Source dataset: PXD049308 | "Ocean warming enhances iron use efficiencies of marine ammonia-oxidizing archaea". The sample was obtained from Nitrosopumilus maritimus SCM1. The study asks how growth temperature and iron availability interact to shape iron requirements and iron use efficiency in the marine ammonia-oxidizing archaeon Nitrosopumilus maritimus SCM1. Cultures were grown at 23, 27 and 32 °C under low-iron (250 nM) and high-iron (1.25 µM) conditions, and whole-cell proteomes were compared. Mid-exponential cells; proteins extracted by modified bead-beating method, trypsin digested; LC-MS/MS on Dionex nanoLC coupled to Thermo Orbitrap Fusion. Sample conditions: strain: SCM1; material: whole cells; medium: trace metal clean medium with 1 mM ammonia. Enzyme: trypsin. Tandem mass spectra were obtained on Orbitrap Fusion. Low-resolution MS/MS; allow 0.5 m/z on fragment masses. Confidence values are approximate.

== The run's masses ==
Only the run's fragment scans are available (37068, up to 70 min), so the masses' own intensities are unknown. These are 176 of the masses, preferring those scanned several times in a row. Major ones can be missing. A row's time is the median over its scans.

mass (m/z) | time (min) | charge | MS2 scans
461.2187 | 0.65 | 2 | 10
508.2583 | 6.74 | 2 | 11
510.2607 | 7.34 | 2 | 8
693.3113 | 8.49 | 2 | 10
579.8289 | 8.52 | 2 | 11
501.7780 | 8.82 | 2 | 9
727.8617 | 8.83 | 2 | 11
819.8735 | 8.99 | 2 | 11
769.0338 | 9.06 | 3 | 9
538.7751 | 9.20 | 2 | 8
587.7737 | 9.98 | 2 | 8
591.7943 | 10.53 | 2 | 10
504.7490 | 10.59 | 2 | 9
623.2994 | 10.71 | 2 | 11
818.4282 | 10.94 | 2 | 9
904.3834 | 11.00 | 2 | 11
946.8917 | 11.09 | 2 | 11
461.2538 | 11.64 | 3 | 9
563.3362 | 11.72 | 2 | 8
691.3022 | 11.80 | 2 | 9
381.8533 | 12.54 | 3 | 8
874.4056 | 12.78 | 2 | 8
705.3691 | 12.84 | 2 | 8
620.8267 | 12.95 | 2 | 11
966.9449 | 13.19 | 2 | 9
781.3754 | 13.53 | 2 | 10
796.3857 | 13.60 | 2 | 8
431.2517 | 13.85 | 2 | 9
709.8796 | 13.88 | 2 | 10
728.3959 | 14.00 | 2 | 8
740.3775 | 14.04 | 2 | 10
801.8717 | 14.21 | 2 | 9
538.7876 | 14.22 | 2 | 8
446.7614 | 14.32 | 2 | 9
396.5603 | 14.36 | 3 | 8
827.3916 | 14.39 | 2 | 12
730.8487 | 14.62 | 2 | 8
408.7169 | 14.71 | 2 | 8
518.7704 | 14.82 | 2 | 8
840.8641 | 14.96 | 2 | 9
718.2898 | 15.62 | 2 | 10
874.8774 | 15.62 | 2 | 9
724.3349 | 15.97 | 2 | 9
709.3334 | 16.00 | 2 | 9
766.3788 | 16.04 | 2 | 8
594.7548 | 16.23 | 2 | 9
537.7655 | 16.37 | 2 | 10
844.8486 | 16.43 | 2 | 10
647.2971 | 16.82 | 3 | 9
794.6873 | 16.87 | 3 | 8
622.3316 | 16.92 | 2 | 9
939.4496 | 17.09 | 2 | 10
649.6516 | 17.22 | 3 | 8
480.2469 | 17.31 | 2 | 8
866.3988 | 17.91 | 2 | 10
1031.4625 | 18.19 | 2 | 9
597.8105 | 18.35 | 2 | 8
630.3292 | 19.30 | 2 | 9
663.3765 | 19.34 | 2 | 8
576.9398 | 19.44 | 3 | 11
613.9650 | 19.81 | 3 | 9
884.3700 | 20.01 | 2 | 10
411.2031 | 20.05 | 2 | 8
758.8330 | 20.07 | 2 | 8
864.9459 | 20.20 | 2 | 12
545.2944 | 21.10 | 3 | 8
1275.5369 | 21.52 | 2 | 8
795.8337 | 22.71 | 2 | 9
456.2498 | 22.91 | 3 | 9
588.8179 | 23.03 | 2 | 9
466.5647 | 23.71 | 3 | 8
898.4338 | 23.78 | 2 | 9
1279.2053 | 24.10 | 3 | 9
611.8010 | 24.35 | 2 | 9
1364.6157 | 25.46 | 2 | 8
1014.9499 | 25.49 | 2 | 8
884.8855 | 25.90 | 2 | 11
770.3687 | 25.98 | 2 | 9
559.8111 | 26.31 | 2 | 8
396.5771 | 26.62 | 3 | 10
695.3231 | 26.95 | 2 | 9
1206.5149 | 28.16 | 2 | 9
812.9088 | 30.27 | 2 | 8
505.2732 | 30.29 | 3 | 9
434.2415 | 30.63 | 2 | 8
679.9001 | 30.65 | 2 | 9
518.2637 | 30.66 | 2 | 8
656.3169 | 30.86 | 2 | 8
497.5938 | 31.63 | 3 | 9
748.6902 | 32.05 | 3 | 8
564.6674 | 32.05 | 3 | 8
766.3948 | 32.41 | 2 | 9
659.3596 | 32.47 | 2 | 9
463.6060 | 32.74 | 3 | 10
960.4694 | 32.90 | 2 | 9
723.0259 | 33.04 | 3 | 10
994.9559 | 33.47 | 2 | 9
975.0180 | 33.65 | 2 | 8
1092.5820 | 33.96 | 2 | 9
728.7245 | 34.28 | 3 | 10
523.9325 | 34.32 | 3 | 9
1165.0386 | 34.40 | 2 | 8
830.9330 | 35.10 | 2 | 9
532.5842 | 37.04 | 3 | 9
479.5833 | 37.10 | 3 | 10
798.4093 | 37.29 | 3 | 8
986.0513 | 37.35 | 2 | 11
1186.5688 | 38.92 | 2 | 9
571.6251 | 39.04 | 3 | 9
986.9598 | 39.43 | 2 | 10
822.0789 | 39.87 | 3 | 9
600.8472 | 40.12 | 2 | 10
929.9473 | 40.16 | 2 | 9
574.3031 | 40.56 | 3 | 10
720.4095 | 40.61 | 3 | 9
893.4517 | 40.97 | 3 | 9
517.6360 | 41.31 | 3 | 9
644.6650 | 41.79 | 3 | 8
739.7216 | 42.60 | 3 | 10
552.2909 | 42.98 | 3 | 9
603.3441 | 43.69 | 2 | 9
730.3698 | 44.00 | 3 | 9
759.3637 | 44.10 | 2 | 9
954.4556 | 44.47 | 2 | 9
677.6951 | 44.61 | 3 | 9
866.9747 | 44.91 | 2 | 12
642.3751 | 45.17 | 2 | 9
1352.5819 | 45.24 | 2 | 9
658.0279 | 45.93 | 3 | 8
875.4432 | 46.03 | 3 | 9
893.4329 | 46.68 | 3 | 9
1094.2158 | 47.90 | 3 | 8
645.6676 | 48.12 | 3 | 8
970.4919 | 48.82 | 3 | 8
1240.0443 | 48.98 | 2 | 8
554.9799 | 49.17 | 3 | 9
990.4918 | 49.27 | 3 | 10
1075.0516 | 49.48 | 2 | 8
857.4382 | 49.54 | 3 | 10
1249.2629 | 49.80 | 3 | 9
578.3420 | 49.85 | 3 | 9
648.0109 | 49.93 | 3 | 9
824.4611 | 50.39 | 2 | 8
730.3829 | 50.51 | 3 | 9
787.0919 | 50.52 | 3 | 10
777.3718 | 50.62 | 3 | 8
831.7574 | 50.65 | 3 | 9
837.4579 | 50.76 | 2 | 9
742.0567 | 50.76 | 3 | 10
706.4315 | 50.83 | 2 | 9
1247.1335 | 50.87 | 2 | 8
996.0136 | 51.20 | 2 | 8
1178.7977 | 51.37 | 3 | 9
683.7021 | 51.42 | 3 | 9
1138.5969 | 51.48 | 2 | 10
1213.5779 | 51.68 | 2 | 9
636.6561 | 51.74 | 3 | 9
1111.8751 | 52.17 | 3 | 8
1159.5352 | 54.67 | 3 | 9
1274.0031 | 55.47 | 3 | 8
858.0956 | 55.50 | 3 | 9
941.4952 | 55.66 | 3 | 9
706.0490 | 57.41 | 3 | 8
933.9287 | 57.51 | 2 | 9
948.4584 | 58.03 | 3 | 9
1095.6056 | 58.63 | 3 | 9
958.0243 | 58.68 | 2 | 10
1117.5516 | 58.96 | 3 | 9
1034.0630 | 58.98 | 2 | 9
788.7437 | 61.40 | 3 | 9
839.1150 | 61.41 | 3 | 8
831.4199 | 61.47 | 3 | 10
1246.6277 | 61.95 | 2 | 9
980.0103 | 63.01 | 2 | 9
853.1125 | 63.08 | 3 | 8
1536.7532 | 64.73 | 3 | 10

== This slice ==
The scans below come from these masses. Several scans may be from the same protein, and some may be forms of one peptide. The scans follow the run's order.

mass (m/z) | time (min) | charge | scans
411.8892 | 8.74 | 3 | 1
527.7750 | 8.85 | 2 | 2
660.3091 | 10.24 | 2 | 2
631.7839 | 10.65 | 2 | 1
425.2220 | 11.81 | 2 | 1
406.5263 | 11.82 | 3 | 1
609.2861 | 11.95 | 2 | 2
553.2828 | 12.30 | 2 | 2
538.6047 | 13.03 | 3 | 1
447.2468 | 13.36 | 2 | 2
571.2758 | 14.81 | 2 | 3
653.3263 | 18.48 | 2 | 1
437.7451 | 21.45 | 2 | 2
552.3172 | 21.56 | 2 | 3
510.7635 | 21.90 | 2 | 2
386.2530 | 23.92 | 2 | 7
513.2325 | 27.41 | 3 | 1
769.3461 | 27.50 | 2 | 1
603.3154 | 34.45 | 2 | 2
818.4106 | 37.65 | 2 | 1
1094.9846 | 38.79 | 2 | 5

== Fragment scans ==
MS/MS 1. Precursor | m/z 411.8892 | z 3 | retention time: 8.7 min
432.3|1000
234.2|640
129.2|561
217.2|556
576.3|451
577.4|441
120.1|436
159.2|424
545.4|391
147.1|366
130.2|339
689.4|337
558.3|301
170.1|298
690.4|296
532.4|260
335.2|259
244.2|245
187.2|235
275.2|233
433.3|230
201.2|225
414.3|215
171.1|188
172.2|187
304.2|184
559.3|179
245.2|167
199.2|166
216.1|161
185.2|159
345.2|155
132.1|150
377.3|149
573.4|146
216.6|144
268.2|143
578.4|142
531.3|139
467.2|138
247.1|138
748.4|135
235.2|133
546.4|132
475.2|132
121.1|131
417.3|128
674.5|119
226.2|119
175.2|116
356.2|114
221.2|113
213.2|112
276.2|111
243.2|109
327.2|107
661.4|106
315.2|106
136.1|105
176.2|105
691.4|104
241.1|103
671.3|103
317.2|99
Peak labels:
y1	147.1
y2	234.2
y3	335.2
y4	432.3
y5	545.4
b3	315.2
b4	475.2
b5	576.3
b6	689.4
b6++	345.2
y1-H2O	129.2
y2-H2O	216.1
y3-H2O	317.2
y4-H2O	414.3
b5-H2O	558.3
b6-H2O	671.3
y4 13C	433.3
y5 13C	546.4
Putative peptide: KGEC(+57.02)TILPTSK, 99%
Source protein: Small ribosomal subunit protein uS8 (rps8, A9A5I0)

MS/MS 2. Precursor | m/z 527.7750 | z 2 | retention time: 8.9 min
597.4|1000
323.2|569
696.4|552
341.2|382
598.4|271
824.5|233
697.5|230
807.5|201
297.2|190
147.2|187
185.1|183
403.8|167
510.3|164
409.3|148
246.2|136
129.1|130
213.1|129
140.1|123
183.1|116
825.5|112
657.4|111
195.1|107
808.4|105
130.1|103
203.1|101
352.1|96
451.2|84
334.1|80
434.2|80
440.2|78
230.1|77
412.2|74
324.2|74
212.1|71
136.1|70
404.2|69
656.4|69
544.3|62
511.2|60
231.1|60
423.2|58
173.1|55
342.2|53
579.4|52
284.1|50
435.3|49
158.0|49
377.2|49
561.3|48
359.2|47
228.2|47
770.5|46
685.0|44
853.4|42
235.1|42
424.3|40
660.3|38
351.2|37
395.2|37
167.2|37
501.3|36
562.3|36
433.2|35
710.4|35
Peak labels:
y1	147.2
y2	246.2
y3	409.3
y4	510.3
y5	597.4
y6	696.4
y7	824.5
b2	231.1
b3	359.2
y1-H2O	129.1
y2-H2O	228.2
y5-H2O	579.4
y7-NH3	807.5
y7-H2O++	403.8
b2-H2O	213.1
b3-H2O	341.2
b4-H2O	440.2
a2	203.1
imm Y	136.1
y4 13C	511.2
y5 13C	598.4
y6 13C	697.5
y7-NH3 13C	808.4
y7 13C	825.5
Putative peptide: ETQVSTYVK, 99%
Source protein: Chlorite dismutase (Nmar_0515, A9A1Z8)

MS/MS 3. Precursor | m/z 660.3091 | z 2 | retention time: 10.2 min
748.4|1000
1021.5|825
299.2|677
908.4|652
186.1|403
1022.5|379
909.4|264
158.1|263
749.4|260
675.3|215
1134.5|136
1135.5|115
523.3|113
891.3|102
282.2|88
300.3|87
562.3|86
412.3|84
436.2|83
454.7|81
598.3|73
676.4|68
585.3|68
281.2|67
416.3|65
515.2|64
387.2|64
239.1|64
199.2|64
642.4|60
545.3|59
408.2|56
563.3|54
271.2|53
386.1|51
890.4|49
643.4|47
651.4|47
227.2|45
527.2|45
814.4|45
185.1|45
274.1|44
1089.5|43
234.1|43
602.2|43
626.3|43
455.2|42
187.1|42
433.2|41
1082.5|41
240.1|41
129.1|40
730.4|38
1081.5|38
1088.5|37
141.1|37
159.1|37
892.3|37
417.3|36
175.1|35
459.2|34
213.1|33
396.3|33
Peak labels:
y2	234.1
y4	523.3
y6	748.4
y7	908.4
y7++	454.7
y8	1021.5
y9	1134.5
b2	186.1
b3	299.2
b4	412.3
y1-H2O	129.1
y6-H2O	730.4
y7-H2O	890.4
y7-NH3	891.3
b3-H2O	281.2
b3-NH3	282.2
a2	158.1
a3	271.2
y6 13C	749.4
y7-NH3 13C	892.3
y7 13C	909.4
y8 13C	1022.5
y9 13C	1135.5
Putative peptide: NAILC(+57.02)PQC(+57.02)ESK, 99%
Source protein: Transcription elongation factor NusA (Nmar_1065, A9A4I3)

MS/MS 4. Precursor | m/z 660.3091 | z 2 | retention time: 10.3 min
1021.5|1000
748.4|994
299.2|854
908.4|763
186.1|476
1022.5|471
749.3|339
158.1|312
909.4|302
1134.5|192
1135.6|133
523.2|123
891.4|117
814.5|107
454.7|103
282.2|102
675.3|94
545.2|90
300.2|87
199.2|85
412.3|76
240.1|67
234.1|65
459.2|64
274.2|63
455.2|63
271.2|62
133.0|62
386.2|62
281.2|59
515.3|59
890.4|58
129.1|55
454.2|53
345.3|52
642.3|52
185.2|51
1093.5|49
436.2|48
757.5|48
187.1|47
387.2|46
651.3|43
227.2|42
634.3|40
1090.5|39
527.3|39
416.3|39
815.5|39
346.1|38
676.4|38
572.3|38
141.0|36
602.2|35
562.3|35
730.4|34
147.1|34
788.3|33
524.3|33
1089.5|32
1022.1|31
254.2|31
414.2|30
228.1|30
Same precursor as scan 3 and at about the same time. Recurring here: that scan's b4, y2, y4, y6, y7, y7++, y8 and y9.
Peak labels:
y1	147.1
y2	234.1
y4	523.2
y6	748.4
y7	908.4
y7++	454.7
y8	1021.5
y9	1134.5
b2	186.1
b3	299.2
b4	412.3
b5	572.3
y1-H2O	129.1
y3-H2O	345.3
y5-NH3	634.3
y6-H2O	730.4
y7-H2O	890.4
y7-NH3	891.4
b3-H2O	281.2
b3-NH3	282.2
a2	158.1
a3	271.2
y4 13C	524.3
y6 13C	749.3
y7 13C	909.4
y9 13C	1135.6
Putative peptide: NAILC(+57.02)PQC(+57.02)ESK, 99%
Source protein: Transcription elongation factor NusA (Nmar_1065, A9A4I3)

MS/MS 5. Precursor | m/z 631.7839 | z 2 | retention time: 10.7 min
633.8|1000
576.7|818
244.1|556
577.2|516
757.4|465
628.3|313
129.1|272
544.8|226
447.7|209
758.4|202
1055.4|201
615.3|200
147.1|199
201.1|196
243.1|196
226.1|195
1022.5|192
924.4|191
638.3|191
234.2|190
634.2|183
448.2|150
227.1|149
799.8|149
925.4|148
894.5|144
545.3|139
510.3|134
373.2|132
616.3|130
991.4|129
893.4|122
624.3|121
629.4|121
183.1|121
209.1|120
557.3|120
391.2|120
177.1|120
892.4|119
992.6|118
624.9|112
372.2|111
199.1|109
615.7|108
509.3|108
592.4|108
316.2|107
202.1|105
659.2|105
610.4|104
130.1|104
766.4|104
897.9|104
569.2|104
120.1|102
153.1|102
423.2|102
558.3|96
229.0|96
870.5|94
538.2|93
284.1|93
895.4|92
Peak labels:
y1	147.1
y5	545.3
b2	243.1
b3	372.2
y1-H2O	129.1
y2-NH3	244.1
b2-NH3	226.1
Putative peptide: NQEWC(+57.02)NGINK, 90%
Source protein: dTDP-glucose 4,6-dehydratase (Nmar_0125, A9A1Q4)

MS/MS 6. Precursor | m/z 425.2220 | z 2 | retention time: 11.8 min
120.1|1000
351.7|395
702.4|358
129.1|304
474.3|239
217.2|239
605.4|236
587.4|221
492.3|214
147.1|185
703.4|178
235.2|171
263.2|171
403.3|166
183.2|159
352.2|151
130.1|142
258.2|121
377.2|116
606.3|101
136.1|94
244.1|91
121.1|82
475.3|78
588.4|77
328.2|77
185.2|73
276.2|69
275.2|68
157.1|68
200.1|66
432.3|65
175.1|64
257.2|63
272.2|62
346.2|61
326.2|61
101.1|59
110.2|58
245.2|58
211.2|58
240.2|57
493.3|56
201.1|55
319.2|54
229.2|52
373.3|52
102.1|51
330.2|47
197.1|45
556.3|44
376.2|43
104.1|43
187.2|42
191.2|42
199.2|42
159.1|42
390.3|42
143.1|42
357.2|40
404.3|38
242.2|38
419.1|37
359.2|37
Peak labels:
y1	147.1
y2	276.2
y3	377.2
y4	492.3
y5	605.4
y6	702.4
y6++	351.7
b2	245.2
b6	703.4
y1-H2O	129.1
y2-H2O	258.2
y3-H2O	359.2
y4-H2O	474.3
y5-H2O	587.4
b5-H2O	556.3
a2	217.2
a3	330.2
y4 13C	493.3
y5 13C	606.3
Putative peptide: FPIDTEK, 99%
Source protein: Transcription elongation factor NusA (Nmar_1065, A9A4I3)

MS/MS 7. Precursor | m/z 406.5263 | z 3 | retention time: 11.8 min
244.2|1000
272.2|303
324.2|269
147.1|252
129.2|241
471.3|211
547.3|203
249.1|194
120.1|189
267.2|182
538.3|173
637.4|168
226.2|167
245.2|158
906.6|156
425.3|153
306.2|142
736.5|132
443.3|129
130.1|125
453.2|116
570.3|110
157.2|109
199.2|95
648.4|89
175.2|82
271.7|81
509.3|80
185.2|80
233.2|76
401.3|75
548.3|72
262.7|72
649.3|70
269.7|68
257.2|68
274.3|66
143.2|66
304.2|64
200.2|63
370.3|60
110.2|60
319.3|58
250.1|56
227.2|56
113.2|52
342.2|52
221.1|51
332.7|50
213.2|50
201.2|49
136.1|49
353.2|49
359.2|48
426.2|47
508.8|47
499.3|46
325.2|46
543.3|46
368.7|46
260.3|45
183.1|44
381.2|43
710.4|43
Peak labels:
y1	147.1
y2	244.2
y3	359.2
y5	547.3
y5++	274.3
y6	648.4
b2	267.2
b3	324.2
b4	471.3
b5	570.3
y1-H2O	129.2
y2-H2O	226.2
y3-NH3	342.2
b2-H2O	249.1
b3-H2O	306.2
b4-H2O	453.2
b7-H2O	710.4
a4	443.3
imm H	110.2
imm F	120.1
y5 13C	548.3
Putative peptide: EHGFVTGMDPK, 99%
Source protein: Chlorite dismutase (Nmar_0515, A9A1Z8)

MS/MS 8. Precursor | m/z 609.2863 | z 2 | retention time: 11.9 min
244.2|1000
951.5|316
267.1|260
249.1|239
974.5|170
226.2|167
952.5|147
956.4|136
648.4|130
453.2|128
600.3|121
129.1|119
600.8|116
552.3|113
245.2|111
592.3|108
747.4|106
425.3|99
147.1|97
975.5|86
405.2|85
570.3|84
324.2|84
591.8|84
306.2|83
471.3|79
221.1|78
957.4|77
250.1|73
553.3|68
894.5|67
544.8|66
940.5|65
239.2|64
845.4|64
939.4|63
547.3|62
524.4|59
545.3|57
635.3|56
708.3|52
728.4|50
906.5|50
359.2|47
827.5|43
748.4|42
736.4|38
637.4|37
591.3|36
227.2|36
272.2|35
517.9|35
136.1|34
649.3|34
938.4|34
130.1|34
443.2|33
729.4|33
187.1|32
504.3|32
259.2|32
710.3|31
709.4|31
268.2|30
Same neutral mass as scan 7, in a different charge state and at about the same time. The peaks in common include scan 7's b3, b4, b5, y1, y2, y3, y5 and y6.
Peak labels:
y1	147.1
y2	244.2
y3	359.2
y5	547.3
y6	648.4
y7	747.4
y8	894.5
y9	951.5
y10++	544.8
b2	267.1
b3	324.2
b4	471.3
b5	570.3
b7	728.4
b9	974.5
y1-H2O	129.1
y2-H2O	226.2
b2-H2O	249.1
b3-H2O	306.2
b4-H2O	453.2
b5-H2O	552.3
b7-H2O	710.3
b9-H2O	956.4
a2	239.2
a4	443.2
prec-H2O++	600.3
y6 13C	649.3
y7 13C	748.4
y9 13C	952.5
b9-H2O 13C	957.4
b9 13C	975.5
Putative peptide: EHGFVTGMDPK, 99%
Source protein: Chlorite dismutase (Nmar_0515, A9A1Z8)

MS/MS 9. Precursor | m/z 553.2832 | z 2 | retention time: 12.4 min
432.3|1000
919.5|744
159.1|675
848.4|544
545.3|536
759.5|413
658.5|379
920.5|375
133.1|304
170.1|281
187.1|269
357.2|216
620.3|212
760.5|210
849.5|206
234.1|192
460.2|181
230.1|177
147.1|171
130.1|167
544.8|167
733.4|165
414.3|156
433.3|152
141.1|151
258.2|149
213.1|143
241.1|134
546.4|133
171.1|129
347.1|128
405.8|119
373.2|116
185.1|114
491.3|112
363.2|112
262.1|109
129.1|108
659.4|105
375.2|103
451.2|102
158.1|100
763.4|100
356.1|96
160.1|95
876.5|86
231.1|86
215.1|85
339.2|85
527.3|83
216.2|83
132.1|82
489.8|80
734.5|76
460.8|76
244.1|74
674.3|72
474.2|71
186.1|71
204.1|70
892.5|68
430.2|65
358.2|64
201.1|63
Against scan 1, the neutral mass is about 128.09 Da lighter. The peaks in common include scan 1's y1, y2, y4 and y5. Shifted by that mass: that scan's b3 to 187.1 (b2 here), b4 to 347.1 (b3 here).
Peak labels:
y1	147.1
y2	234.1
y4	432.3
y5	545.3
y6	658.5
y7	759.5
y8	919.5
y8++	460.2
b2	187.1
b3	347.1
b6	674.3
y1-H2O	129.1
y1-NH3	130.1
y4-H2O	414.3
y5-H2O	527.3
b4-H2O	430.2
a2	159.1
y4 13C	433.3
y5 13C	546.4
y6 13C	659.4
y7 13C	760.5
y8 13C	920.5
Putative peptide: GEC(+57.02)TILPTSK, 99%
Source protein: Small ribosomal subunit protein uS8 (rps8, A9A5I0)

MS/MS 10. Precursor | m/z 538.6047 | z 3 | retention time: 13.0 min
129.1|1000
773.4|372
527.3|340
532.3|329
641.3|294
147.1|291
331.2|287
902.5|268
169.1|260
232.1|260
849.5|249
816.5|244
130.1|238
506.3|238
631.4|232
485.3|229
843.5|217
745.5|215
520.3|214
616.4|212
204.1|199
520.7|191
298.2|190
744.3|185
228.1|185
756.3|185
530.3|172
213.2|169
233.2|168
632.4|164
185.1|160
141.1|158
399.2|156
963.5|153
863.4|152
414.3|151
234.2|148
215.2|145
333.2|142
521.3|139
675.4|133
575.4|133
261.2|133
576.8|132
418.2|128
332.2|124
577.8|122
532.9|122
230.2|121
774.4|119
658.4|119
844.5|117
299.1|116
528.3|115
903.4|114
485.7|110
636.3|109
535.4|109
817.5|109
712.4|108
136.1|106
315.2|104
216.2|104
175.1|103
Peak labels:
y1	147.1
y3	333.2
y5	575.4
y6	712.4
b3	414.3
b4	527.3
b5	658.4
b6	773.4
b7	902.5
b8++	520.3
b9++	576.8
y3-H2O	315.2
a1 or y1-H2O	129.1
b10++ or b5-NH3	641.3
prec-H2O+++	532.9
b4 13C	528.3
b6 13C	774.4
b7 13C	903.4
Putative peptide: RQEIMDEHIEVSK, 99%
Source protein: Chlorite dismutase (Nmar_0515, A9A1Z8)

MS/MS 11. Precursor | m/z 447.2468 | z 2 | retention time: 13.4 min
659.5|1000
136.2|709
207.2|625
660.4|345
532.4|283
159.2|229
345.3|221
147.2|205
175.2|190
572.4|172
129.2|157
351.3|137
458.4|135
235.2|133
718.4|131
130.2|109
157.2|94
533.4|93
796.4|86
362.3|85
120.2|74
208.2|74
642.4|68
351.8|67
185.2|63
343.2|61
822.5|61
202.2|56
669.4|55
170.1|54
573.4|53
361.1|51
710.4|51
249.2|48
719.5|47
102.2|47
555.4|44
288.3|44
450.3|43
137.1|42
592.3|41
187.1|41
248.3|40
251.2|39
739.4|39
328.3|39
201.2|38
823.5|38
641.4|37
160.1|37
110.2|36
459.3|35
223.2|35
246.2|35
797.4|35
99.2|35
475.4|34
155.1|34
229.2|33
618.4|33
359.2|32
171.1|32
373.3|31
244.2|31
Peak labels:
y1	175.2
y2	288.3
y3	345.3
y4	458.4
y5	572.4
y6	659.5
y7	822.5
b2	235.2
b7	719.5
y1-H2O	157.2
y3-NH3	328.3
y5-NH3	555.4
y6-H2O	641.4
y6-NH3	642.4
b5-NH3	532.4
a2	207.2
imm Y	136.2
y4 13C	459.3
b5-NH3 13C	533.4
y5 13C	573.4
y6 13C	660.4
y7 13C	823.5
Putative peptide: AYSNLGLR, 99%
Source protein: Chlorite dismutase (Nmar_0515, A9A1Z8)

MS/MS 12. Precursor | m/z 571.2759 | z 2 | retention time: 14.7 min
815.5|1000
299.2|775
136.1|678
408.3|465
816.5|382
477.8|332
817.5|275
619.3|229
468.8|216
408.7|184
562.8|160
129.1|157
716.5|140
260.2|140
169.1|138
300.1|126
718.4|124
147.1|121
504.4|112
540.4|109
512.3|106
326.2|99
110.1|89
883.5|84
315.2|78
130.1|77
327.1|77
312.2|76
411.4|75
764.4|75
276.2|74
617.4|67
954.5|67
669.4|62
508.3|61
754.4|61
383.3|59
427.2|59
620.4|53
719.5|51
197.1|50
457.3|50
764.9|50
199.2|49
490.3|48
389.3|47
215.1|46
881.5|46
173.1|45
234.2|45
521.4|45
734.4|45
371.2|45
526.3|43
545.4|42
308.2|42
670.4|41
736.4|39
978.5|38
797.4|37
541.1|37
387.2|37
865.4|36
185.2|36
Peak labels:
y1	147.1
y2	276.2
y4	504.4
y5	619.3
y6	718.4
y7	815.5
y7++	408.3
y8	978.5
b2	327.1
y1-H2O	129.1
y3-H2O	387.2
y7-H2O	797.4
a2	299.2
y7 13C	816.5
Putative peptide: YYPVDVEEK, 99%
Source protein: HVO-0163 N-terminal HTH domain-containing protein (Nmar_1276, A9A1J3)

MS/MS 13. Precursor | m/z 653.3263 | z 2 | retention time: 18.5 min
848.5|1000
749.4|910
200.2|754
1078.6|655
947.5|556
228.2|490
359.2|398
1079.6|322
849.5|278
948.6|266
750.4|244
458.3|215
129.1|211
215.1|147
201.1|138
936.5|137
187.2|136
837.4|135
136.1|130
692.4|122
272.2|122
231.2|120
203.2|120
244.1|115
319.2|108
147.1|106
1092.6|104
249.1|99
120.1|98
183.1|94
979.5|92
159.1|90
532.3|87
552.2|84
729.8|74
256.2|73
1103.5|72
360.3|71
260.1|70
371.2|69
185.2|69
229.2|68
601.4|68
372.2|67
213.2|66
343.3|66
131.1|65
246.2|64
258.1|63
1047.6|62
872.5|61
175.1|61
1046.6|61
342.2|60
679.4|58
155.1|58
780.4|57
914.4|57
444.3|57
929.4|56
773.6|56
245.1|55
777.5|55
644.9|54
Peak labels:
y1	175.1
y3	319.2
y6	532.3
y7	692.4
y8	749.4
y9	848.5
y10	947.5
y11	1078.6
b2	228.2
b3	359.2
b4	458.3
y2-H2O	244.1
y10-H2O	929.4
b3-NH3	342.2
a2	200.2
b3 13C	360.3
y8 13C	750.4
y9 13C	849.5
y10 13C	948.6
y11 13C	1079.6
Putative peptide: NIMVVGC(+57.02)GGVGSR, 99%
Source protein: Oxidoreductase domain protein (Nmar_0170, A9A1U5)

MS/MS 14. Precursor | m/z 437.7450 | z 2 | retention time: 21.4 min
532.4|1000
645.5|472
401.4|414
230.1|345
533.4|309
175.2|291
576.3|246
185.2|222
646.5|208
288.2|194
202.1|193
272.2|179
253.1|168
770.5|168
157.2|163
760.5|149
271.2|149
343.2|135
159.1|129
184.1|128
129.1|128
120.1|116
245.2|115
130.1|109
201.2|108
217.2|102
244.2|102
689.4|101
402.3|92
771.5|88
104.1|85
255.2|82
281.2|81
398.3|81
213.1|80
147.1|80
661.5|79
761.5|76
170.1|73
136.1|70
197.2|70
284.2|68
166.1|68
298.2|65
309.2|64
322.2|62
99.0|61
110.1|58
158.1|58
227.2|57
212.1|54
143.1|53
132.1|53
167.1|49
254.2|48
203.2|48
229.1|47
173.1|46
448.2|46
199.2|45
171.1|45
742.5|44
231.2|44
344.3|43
Peak labels:
y1	175.2
y2	288.2
y3	401.4
y4	532.4
y5	645.5
y6	760.5
b2	230.1
b3	343.2
y1-H2O	157.2
y2-NH3	271.2
y6-H2O	742.5
b2-H2O	212.1
b2-NH3	213.1
a2	202.1
imm M	104.1
y3 13C	402.3
y4 13C	533.4
y5 13C	646.5
y6 13C	761.5
Putative peptide: NDIMIIR, 99%
Source protein: Transcription elongation factor NusA (Nmar_1065, A9A4I3)

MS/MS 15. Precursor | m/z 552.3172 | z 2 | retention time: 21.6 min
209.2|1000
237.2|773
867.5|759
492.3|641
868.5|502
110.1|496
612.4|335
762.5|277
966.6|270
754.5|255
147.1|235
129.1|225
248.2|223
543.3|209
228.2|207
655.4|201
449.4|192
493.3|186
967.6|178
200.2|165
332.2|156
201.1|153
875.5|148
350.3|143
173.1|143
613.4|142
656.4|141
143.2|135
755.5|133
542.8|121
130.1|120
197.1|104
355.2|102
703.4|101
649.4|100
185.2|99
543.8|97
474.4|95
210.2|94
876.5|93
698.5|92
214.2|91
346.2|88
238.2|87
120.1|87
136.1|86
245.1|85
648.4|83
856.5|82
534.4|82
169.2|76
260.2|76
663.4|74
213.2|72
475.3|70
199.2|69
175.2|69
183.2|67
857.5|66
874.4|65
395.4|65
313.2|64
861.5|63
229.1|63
Peak labels:
y1	147.1
y2	248.2
y3	395.4
y4	492.3
y5	655.4
y6	754.5
y7	867.5
y8	966.6
b2	237.2
b3	350.3
b4	449.4
b5	612.4
b7	856.5
y1-H2O	129.1
b3-H2O	332.2
a2	209.2
prec-H2O++	543.3
imm F	120.1
imm Y	136.1
y4 13C	493.3
b5 13C	613.4
y6 13C	755.5
y7 13C	868.5
y8 13C	967.6
Putative peptide: HVIVYPFTK, 99%
Source protein: Chlorite dismutase (Nmar_0515, A9A1Z8)

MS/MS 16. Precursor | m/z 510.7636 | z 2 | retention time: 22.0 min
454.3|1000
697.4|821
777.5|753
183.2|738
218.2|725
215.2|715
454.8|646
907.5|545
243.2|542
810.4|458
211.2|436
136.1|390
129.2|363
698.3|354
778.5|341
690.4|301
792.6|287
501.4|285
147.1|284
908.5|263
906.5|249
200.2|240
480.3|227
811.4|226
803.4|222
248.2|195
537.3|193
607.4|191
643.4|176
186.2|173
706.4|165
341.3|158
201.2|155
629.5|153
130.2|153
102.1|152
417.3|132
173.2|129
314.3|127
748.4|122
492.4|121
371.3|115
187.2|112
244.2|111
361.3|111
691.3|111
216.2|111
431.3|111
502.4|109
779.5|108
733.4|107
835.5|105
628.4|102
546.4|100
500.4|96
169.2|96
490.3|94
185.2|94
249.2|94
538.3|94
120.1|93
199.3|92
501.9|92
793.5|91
Peak labels:
y1	147.1
y2	218.2
y4	480.3
y5	537.3
y6	697.4
y7	810.4
y8	907.5
y8++	454.3
b2	211.2
b7	803.4
y1-H2O	129.2
y2-H2O	200.2
a2	183.2
prec-H2O++	501.9
imm F	120.1
y6 13C	698.3
y7 13C	811.4
y8 13C	908.5
Putative peptide: LPIC(+57.02)GFDAK, 99%
Source protein: Transcription elongation factor NusA (Nmar_1065, A9A4I3)

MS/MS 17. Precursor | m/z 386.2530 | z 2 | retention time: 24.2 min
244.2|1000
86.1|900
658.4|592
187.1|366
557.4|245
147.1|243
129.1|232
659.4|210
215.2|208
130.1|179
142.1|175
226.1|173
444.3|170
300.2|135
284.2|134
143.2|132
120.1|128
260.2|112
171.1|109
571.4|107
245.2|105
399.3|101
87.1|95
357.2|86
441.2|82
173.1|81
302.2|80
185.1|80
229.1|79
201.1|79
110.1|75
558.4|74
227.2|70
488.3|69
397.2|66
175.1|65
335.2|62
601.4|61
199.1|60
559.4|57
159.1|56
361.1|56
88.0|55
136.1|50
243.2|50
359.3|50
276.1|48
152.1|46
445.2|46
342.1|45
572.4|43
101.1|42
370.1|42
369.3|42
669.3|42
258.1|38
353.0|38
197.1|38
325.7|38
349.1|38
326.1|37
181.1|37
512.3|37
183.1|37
Peak labels:
y1	147.1
y2	260.2
y3	359.3
y4	488.3
y5	601.4
y6	658.4
b2	171.1
b3	284.2
b5	512.3
y1-H2O	129.1
y2-NH3	243.2
y6 13C	659.4
Putative peptide: LGIEVLK, 95%
Source protein: Small ribosomal subunit protein uS8 (rps8, A9A5I0)

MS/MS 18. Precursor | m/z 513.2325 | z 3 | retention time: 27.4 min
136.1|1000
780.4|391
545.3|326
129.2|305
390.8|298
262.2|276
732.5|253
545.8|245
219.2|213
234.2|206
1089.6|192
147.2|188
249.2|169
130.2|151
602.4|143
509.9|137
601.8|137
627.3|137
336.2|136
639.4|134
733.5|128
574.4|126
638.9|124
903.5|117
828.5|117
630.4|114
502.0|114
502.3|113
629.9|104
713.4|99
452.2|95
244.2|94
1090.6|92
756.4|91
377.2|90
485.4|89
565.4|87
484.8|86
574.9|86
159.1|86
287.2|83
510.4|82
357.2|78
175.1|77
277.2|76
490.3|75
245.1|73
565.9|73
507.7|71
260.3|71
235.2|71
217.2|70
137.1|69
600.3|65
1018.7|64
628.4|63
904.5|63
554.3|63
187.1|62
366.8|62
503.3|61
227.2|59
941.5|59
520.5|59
Peak labels:
y1	147.2
y2	262.2
y3	377.2
y4	490.3
y5	627.3
y6	756.4
y7	903.5
y7++	452.2
y9	1089.6
y9++	545.3
y10++	601.8
b3	336.2
b11++	638.9
y1-H2O	129.2
y2-H2O	244.2
b11-H2O++	629.9
imm Y	136.1
y5 13C	628.4
y7 13C	904.5
y9 13C	1090.6
Putative peptide: DGYIGEFEHIDDK, 99%
Source protein: Small ribosomal subunit protein uS8 (rps8, A9A5I0)

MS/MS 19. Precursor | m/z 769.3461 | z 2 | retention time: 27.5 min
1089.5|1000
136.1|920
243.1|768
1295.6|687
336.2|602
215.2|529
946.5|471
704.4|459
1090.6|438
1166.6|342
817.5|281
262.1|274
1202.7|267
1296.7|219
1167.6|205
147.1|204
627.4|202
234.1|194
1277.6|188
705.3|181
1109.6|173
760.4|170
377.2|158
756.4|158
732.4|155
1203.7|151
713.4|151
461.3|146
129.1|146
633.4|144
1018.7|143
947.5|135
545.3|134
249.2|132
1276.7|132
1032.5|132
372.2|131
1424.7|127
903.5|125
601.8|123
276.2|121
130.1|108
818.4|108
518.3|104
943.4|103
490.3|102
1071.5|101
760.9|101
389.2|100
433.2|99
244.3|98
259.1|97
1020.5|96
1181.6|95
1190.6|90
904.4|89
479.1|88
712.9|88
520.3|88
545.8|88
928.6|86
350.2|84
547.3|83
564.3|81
The same neutral mass as scan 18, in a different charge state and at about the same time. Shared peaks include scan 18's y3, y4, y5, y6, y7, y9, y9++ and y10++.
Peak labels:
y1	147.1
y2	262.1
y3	377.2
y4	490.3
y5	627.4
y6	756.4
y7	903.5
y8	1032.5
y9	1089.5
y9++	545.3
y10	1202.7
y10++	601.8
b3	336.2
b11	1276.7
y1-H2O	129.1
y9-H2O	1071.5
a9	1020.5
prec-H2O++	760.4
imm Y	136.1
y7 13C	904.4
y9 13C	1090.6
y10 13C	1203.7
Putative peptide: DGYIGEFEHIDDK, 99%
Source protein: Small ribosomal subunit protein uS8 (rps8, A9A5I0)

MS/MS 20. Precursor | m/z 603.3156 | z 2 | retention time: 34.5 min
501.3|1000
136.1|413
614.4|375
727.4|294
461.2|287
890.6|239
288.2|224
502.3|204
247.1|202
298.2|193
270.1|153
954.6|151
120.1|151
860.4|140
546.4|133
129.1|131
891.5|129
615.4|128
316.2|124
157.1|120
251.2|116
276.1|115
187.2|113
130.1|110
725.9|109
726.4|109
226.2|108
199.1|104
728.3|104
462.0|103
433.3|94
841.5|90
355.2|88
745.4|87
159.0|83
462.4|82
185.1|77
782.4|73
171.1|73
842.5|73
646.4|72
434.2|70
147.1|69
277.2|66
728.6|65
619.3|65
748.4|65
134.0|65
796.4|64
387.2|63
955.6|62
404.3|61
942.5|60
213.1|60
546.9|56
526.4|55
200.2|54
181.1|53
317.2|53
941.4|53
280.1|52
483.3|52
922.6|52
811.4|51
Peak labels:
y1	147.1
y2	276.1
y3	404.3
y4	501.3
y4++	251.2
y5	614.4
y6	727.4
y7	890.6
b2	316.2
y1-H2O	129.1
y3-NH3	387.2
y4-H2O	483.3
b2-H2O	298.2
b3-H2O	461.2
a2	288.2
imm Y	136.1
imm W	159.0
y4 13C	502.3
y5 13C	615.4
y6 13C	728.3
y7 13C	891.5
Putative peptide: EWYLLPQEK, 99%
Source protein: Chlorite dismutase (Nmar_0515, A9A1Z8)

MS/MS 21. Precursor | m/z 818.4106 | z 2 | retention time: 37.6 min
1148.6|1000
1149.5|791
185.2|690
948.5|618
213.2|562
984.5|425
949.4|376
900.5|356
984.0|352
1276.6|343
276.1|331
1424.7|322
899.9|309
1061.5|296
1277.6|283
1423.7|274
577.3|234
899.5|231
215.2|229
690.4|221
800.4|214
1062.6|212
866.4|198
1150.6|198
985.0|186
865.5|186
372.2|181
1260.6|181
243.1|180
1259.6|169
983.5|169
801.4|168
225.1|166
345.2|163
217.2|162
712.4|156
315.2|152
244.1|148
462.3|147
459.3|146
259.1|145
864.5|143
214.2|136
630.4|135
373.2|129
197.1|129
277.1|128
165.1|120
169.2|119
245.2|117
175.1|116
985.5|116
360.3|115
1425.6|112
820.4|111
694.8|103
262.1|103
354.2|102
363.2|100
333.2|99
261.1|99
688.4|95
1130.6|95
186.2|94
Peak labels:
y2	262.1
y3	333.2
y4	462.3
y5	577.3
y6	690.4
y8	948.5
y9	1061.5
y10	1148.6
y11	1276.6
y12	1423.7
y12++	712.4
b2	213.2
b3	360.3
b6	688.4
y3-H2O	315.2
y10-H2O	1130.6
y11-NH3	1259.6
b7-NH3	800.4
a2	185.2
y8 13C	949.4
y9 13C	1062.6
y10 13C	1149.5
y11 13C	1277.6
Putative peptide: VLFQSIEELDEADK, 99%
Source protein: Oxidoreductase domain protein (Nmar_0170, A9A1U5)

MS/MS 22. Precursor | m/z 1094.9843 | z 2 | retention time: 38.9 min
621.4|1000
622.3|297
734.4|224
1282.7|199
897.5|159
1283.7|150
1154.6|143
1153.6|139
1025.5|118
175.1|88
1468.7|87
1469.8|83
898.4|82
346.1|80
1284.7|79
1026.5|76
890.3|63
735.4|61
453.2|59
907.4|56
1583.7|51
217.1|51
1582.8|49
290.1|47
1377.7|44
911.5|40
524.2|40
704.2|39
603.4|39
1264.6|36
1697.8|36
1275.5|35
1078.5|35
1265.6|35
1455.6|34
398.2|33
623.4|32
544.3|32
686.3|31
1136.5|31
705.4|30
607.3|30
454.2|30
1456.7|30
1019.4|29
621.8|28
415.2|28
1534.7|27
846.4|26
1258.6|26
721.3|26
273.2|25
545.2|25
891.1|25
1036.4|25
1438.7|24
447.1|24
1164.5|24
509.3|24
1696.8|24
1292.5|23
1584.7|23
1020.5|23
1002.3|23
Peak labels:
y1	175.1
y2	290.1
y3	453.2
y4	524.2
y5	621.4
y6	734.4
y7	897.5
y8	1025.5
y9	1153.6
y10	1282.7
y11	1468.7
y12	1582.8
y13	1696.8
b2	217.1
b3	346.1
b5	607.3
b6	721.3
b7	907.4
b8	1036.4
b9	1164.5
b10	1292.5
b11	1455.6
y2-NH3	273.2
b6-NH3	704.2
b7-NH3	890.3
b8-NH3	1019.4
b10-NH3	1275.5
b11-NH3	1438.7
y6 13C	735.4
y7 13C	898.4
b8-NH3 13C	1020.5
y8 13C	1026.5
y10 13C	1283.7
b11 13C	1456.7
y11 13C	1469.8
y12 13C	1583.7
Putative peptide: TDEFNNWEQQYLPAYDR, 99%
Source protein: Small ribosomal subunit protein uS8 (rps8, A9A5I0)

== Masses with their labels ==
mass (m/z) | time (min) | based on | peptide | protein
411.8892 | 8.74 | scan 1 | KGEC(+57.02)TILPTSK | rps8
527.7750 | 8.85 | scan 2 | ETQVSTYVK | Chlorite dismutase (A9A1Z8)
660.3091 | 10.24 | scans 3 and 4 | NAILC(+57.02)PQC(+57.02)ESK | Transcription elongation factor NusA (A9A4I3)
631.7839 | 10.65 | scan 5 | NQEWC(+57.02)NGINK | dTDP-glucose 4,6-dehydratase (A9A1Q4)
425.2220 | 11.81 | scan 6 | FPIDTEK | Transcription elongation factor NusA (A9A4I3)
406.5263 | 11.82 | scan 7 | EHGFVTGMDPK | Chlorite dismutase (A9A1Z8)
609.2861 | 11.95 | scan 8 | EHGFVTGMDPK | Chlorite dismutase (A9A1Z8)
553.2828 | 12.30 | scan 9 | GEC(+57.02)TILPTSK | rps8
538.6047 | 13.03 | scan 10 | RQEIMDEHIEVSK | Chlorite dismutase (A9A1Z8)
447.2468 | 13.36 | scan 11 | AYSNLGLR | Chlorite dismutase (A9A1Z8)
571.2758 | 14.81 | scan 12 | YYPVDVEEK | HVO-0163 N-terminal HTH domain-containing protein (A9A1J3)
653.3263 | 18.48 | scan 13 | NIMVVGC(+57.02)GGVGSR | Oxidoreductase domain protein (A9A1U5)
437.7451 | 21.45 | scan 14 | NDIMIIR | Transcription elongation factor NusA (A9A4I3)
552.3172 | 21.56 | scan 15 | HVIVYPFTK | Chlorite dismutase (A9A1Z8)
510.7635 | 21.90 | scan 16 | LPIC(+57.02)GFDAK | Transcription elongation factor NusA (A9A4I3)
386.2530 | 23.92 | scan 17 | LGIEVLK | rps8
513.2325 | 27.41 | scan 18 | DGYIGEFEHIDDK | rps8
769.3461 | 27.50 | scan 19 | DGYIGEFEHIDDK | rps8
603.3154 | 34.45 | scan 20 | EWYLLPQEK | Chlorite dismutase (A9A1Z8)
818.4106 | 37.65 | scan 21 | VLFQSIEELDEADK | Oxidoreductase domain protein (A9A1U5)
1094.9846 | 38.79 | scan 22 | TDEFNNWEQQYLPAYDR | rps8

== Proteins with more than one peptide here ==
- Scans 1, 9, 17, 18, 19 and 22: 5 peptides of Small ribosomal subunit protein uS8 (rps8, A9A5I0). These scans cover residues 22-39, 44-56 and 83-99 of its 130 residues.
- Scans 2, 7, 8, 10, 11, 15 and 20: 6 peptides of Chlorite dismutase (Nmar_0515, A9A1Z8). These scans cover residues 49-56, 111-121, 123-131, 134-155 and 196-204 of its 225 residues.
- Scans 3, 4, 6, 14 and 16: 4 peptides of Transcription elongation factor NusA (Nmar_1065, A9A4I3). These scans cover residues 3-22, 71-77 and 143-149 of its 172 residues.
- Scans 13 and 21: 2 peptides of Oxidoreductase domain protein (Nmar_0170, A9A1U5). These scans cover residues 5-17 and 106-119 of its 328 residues.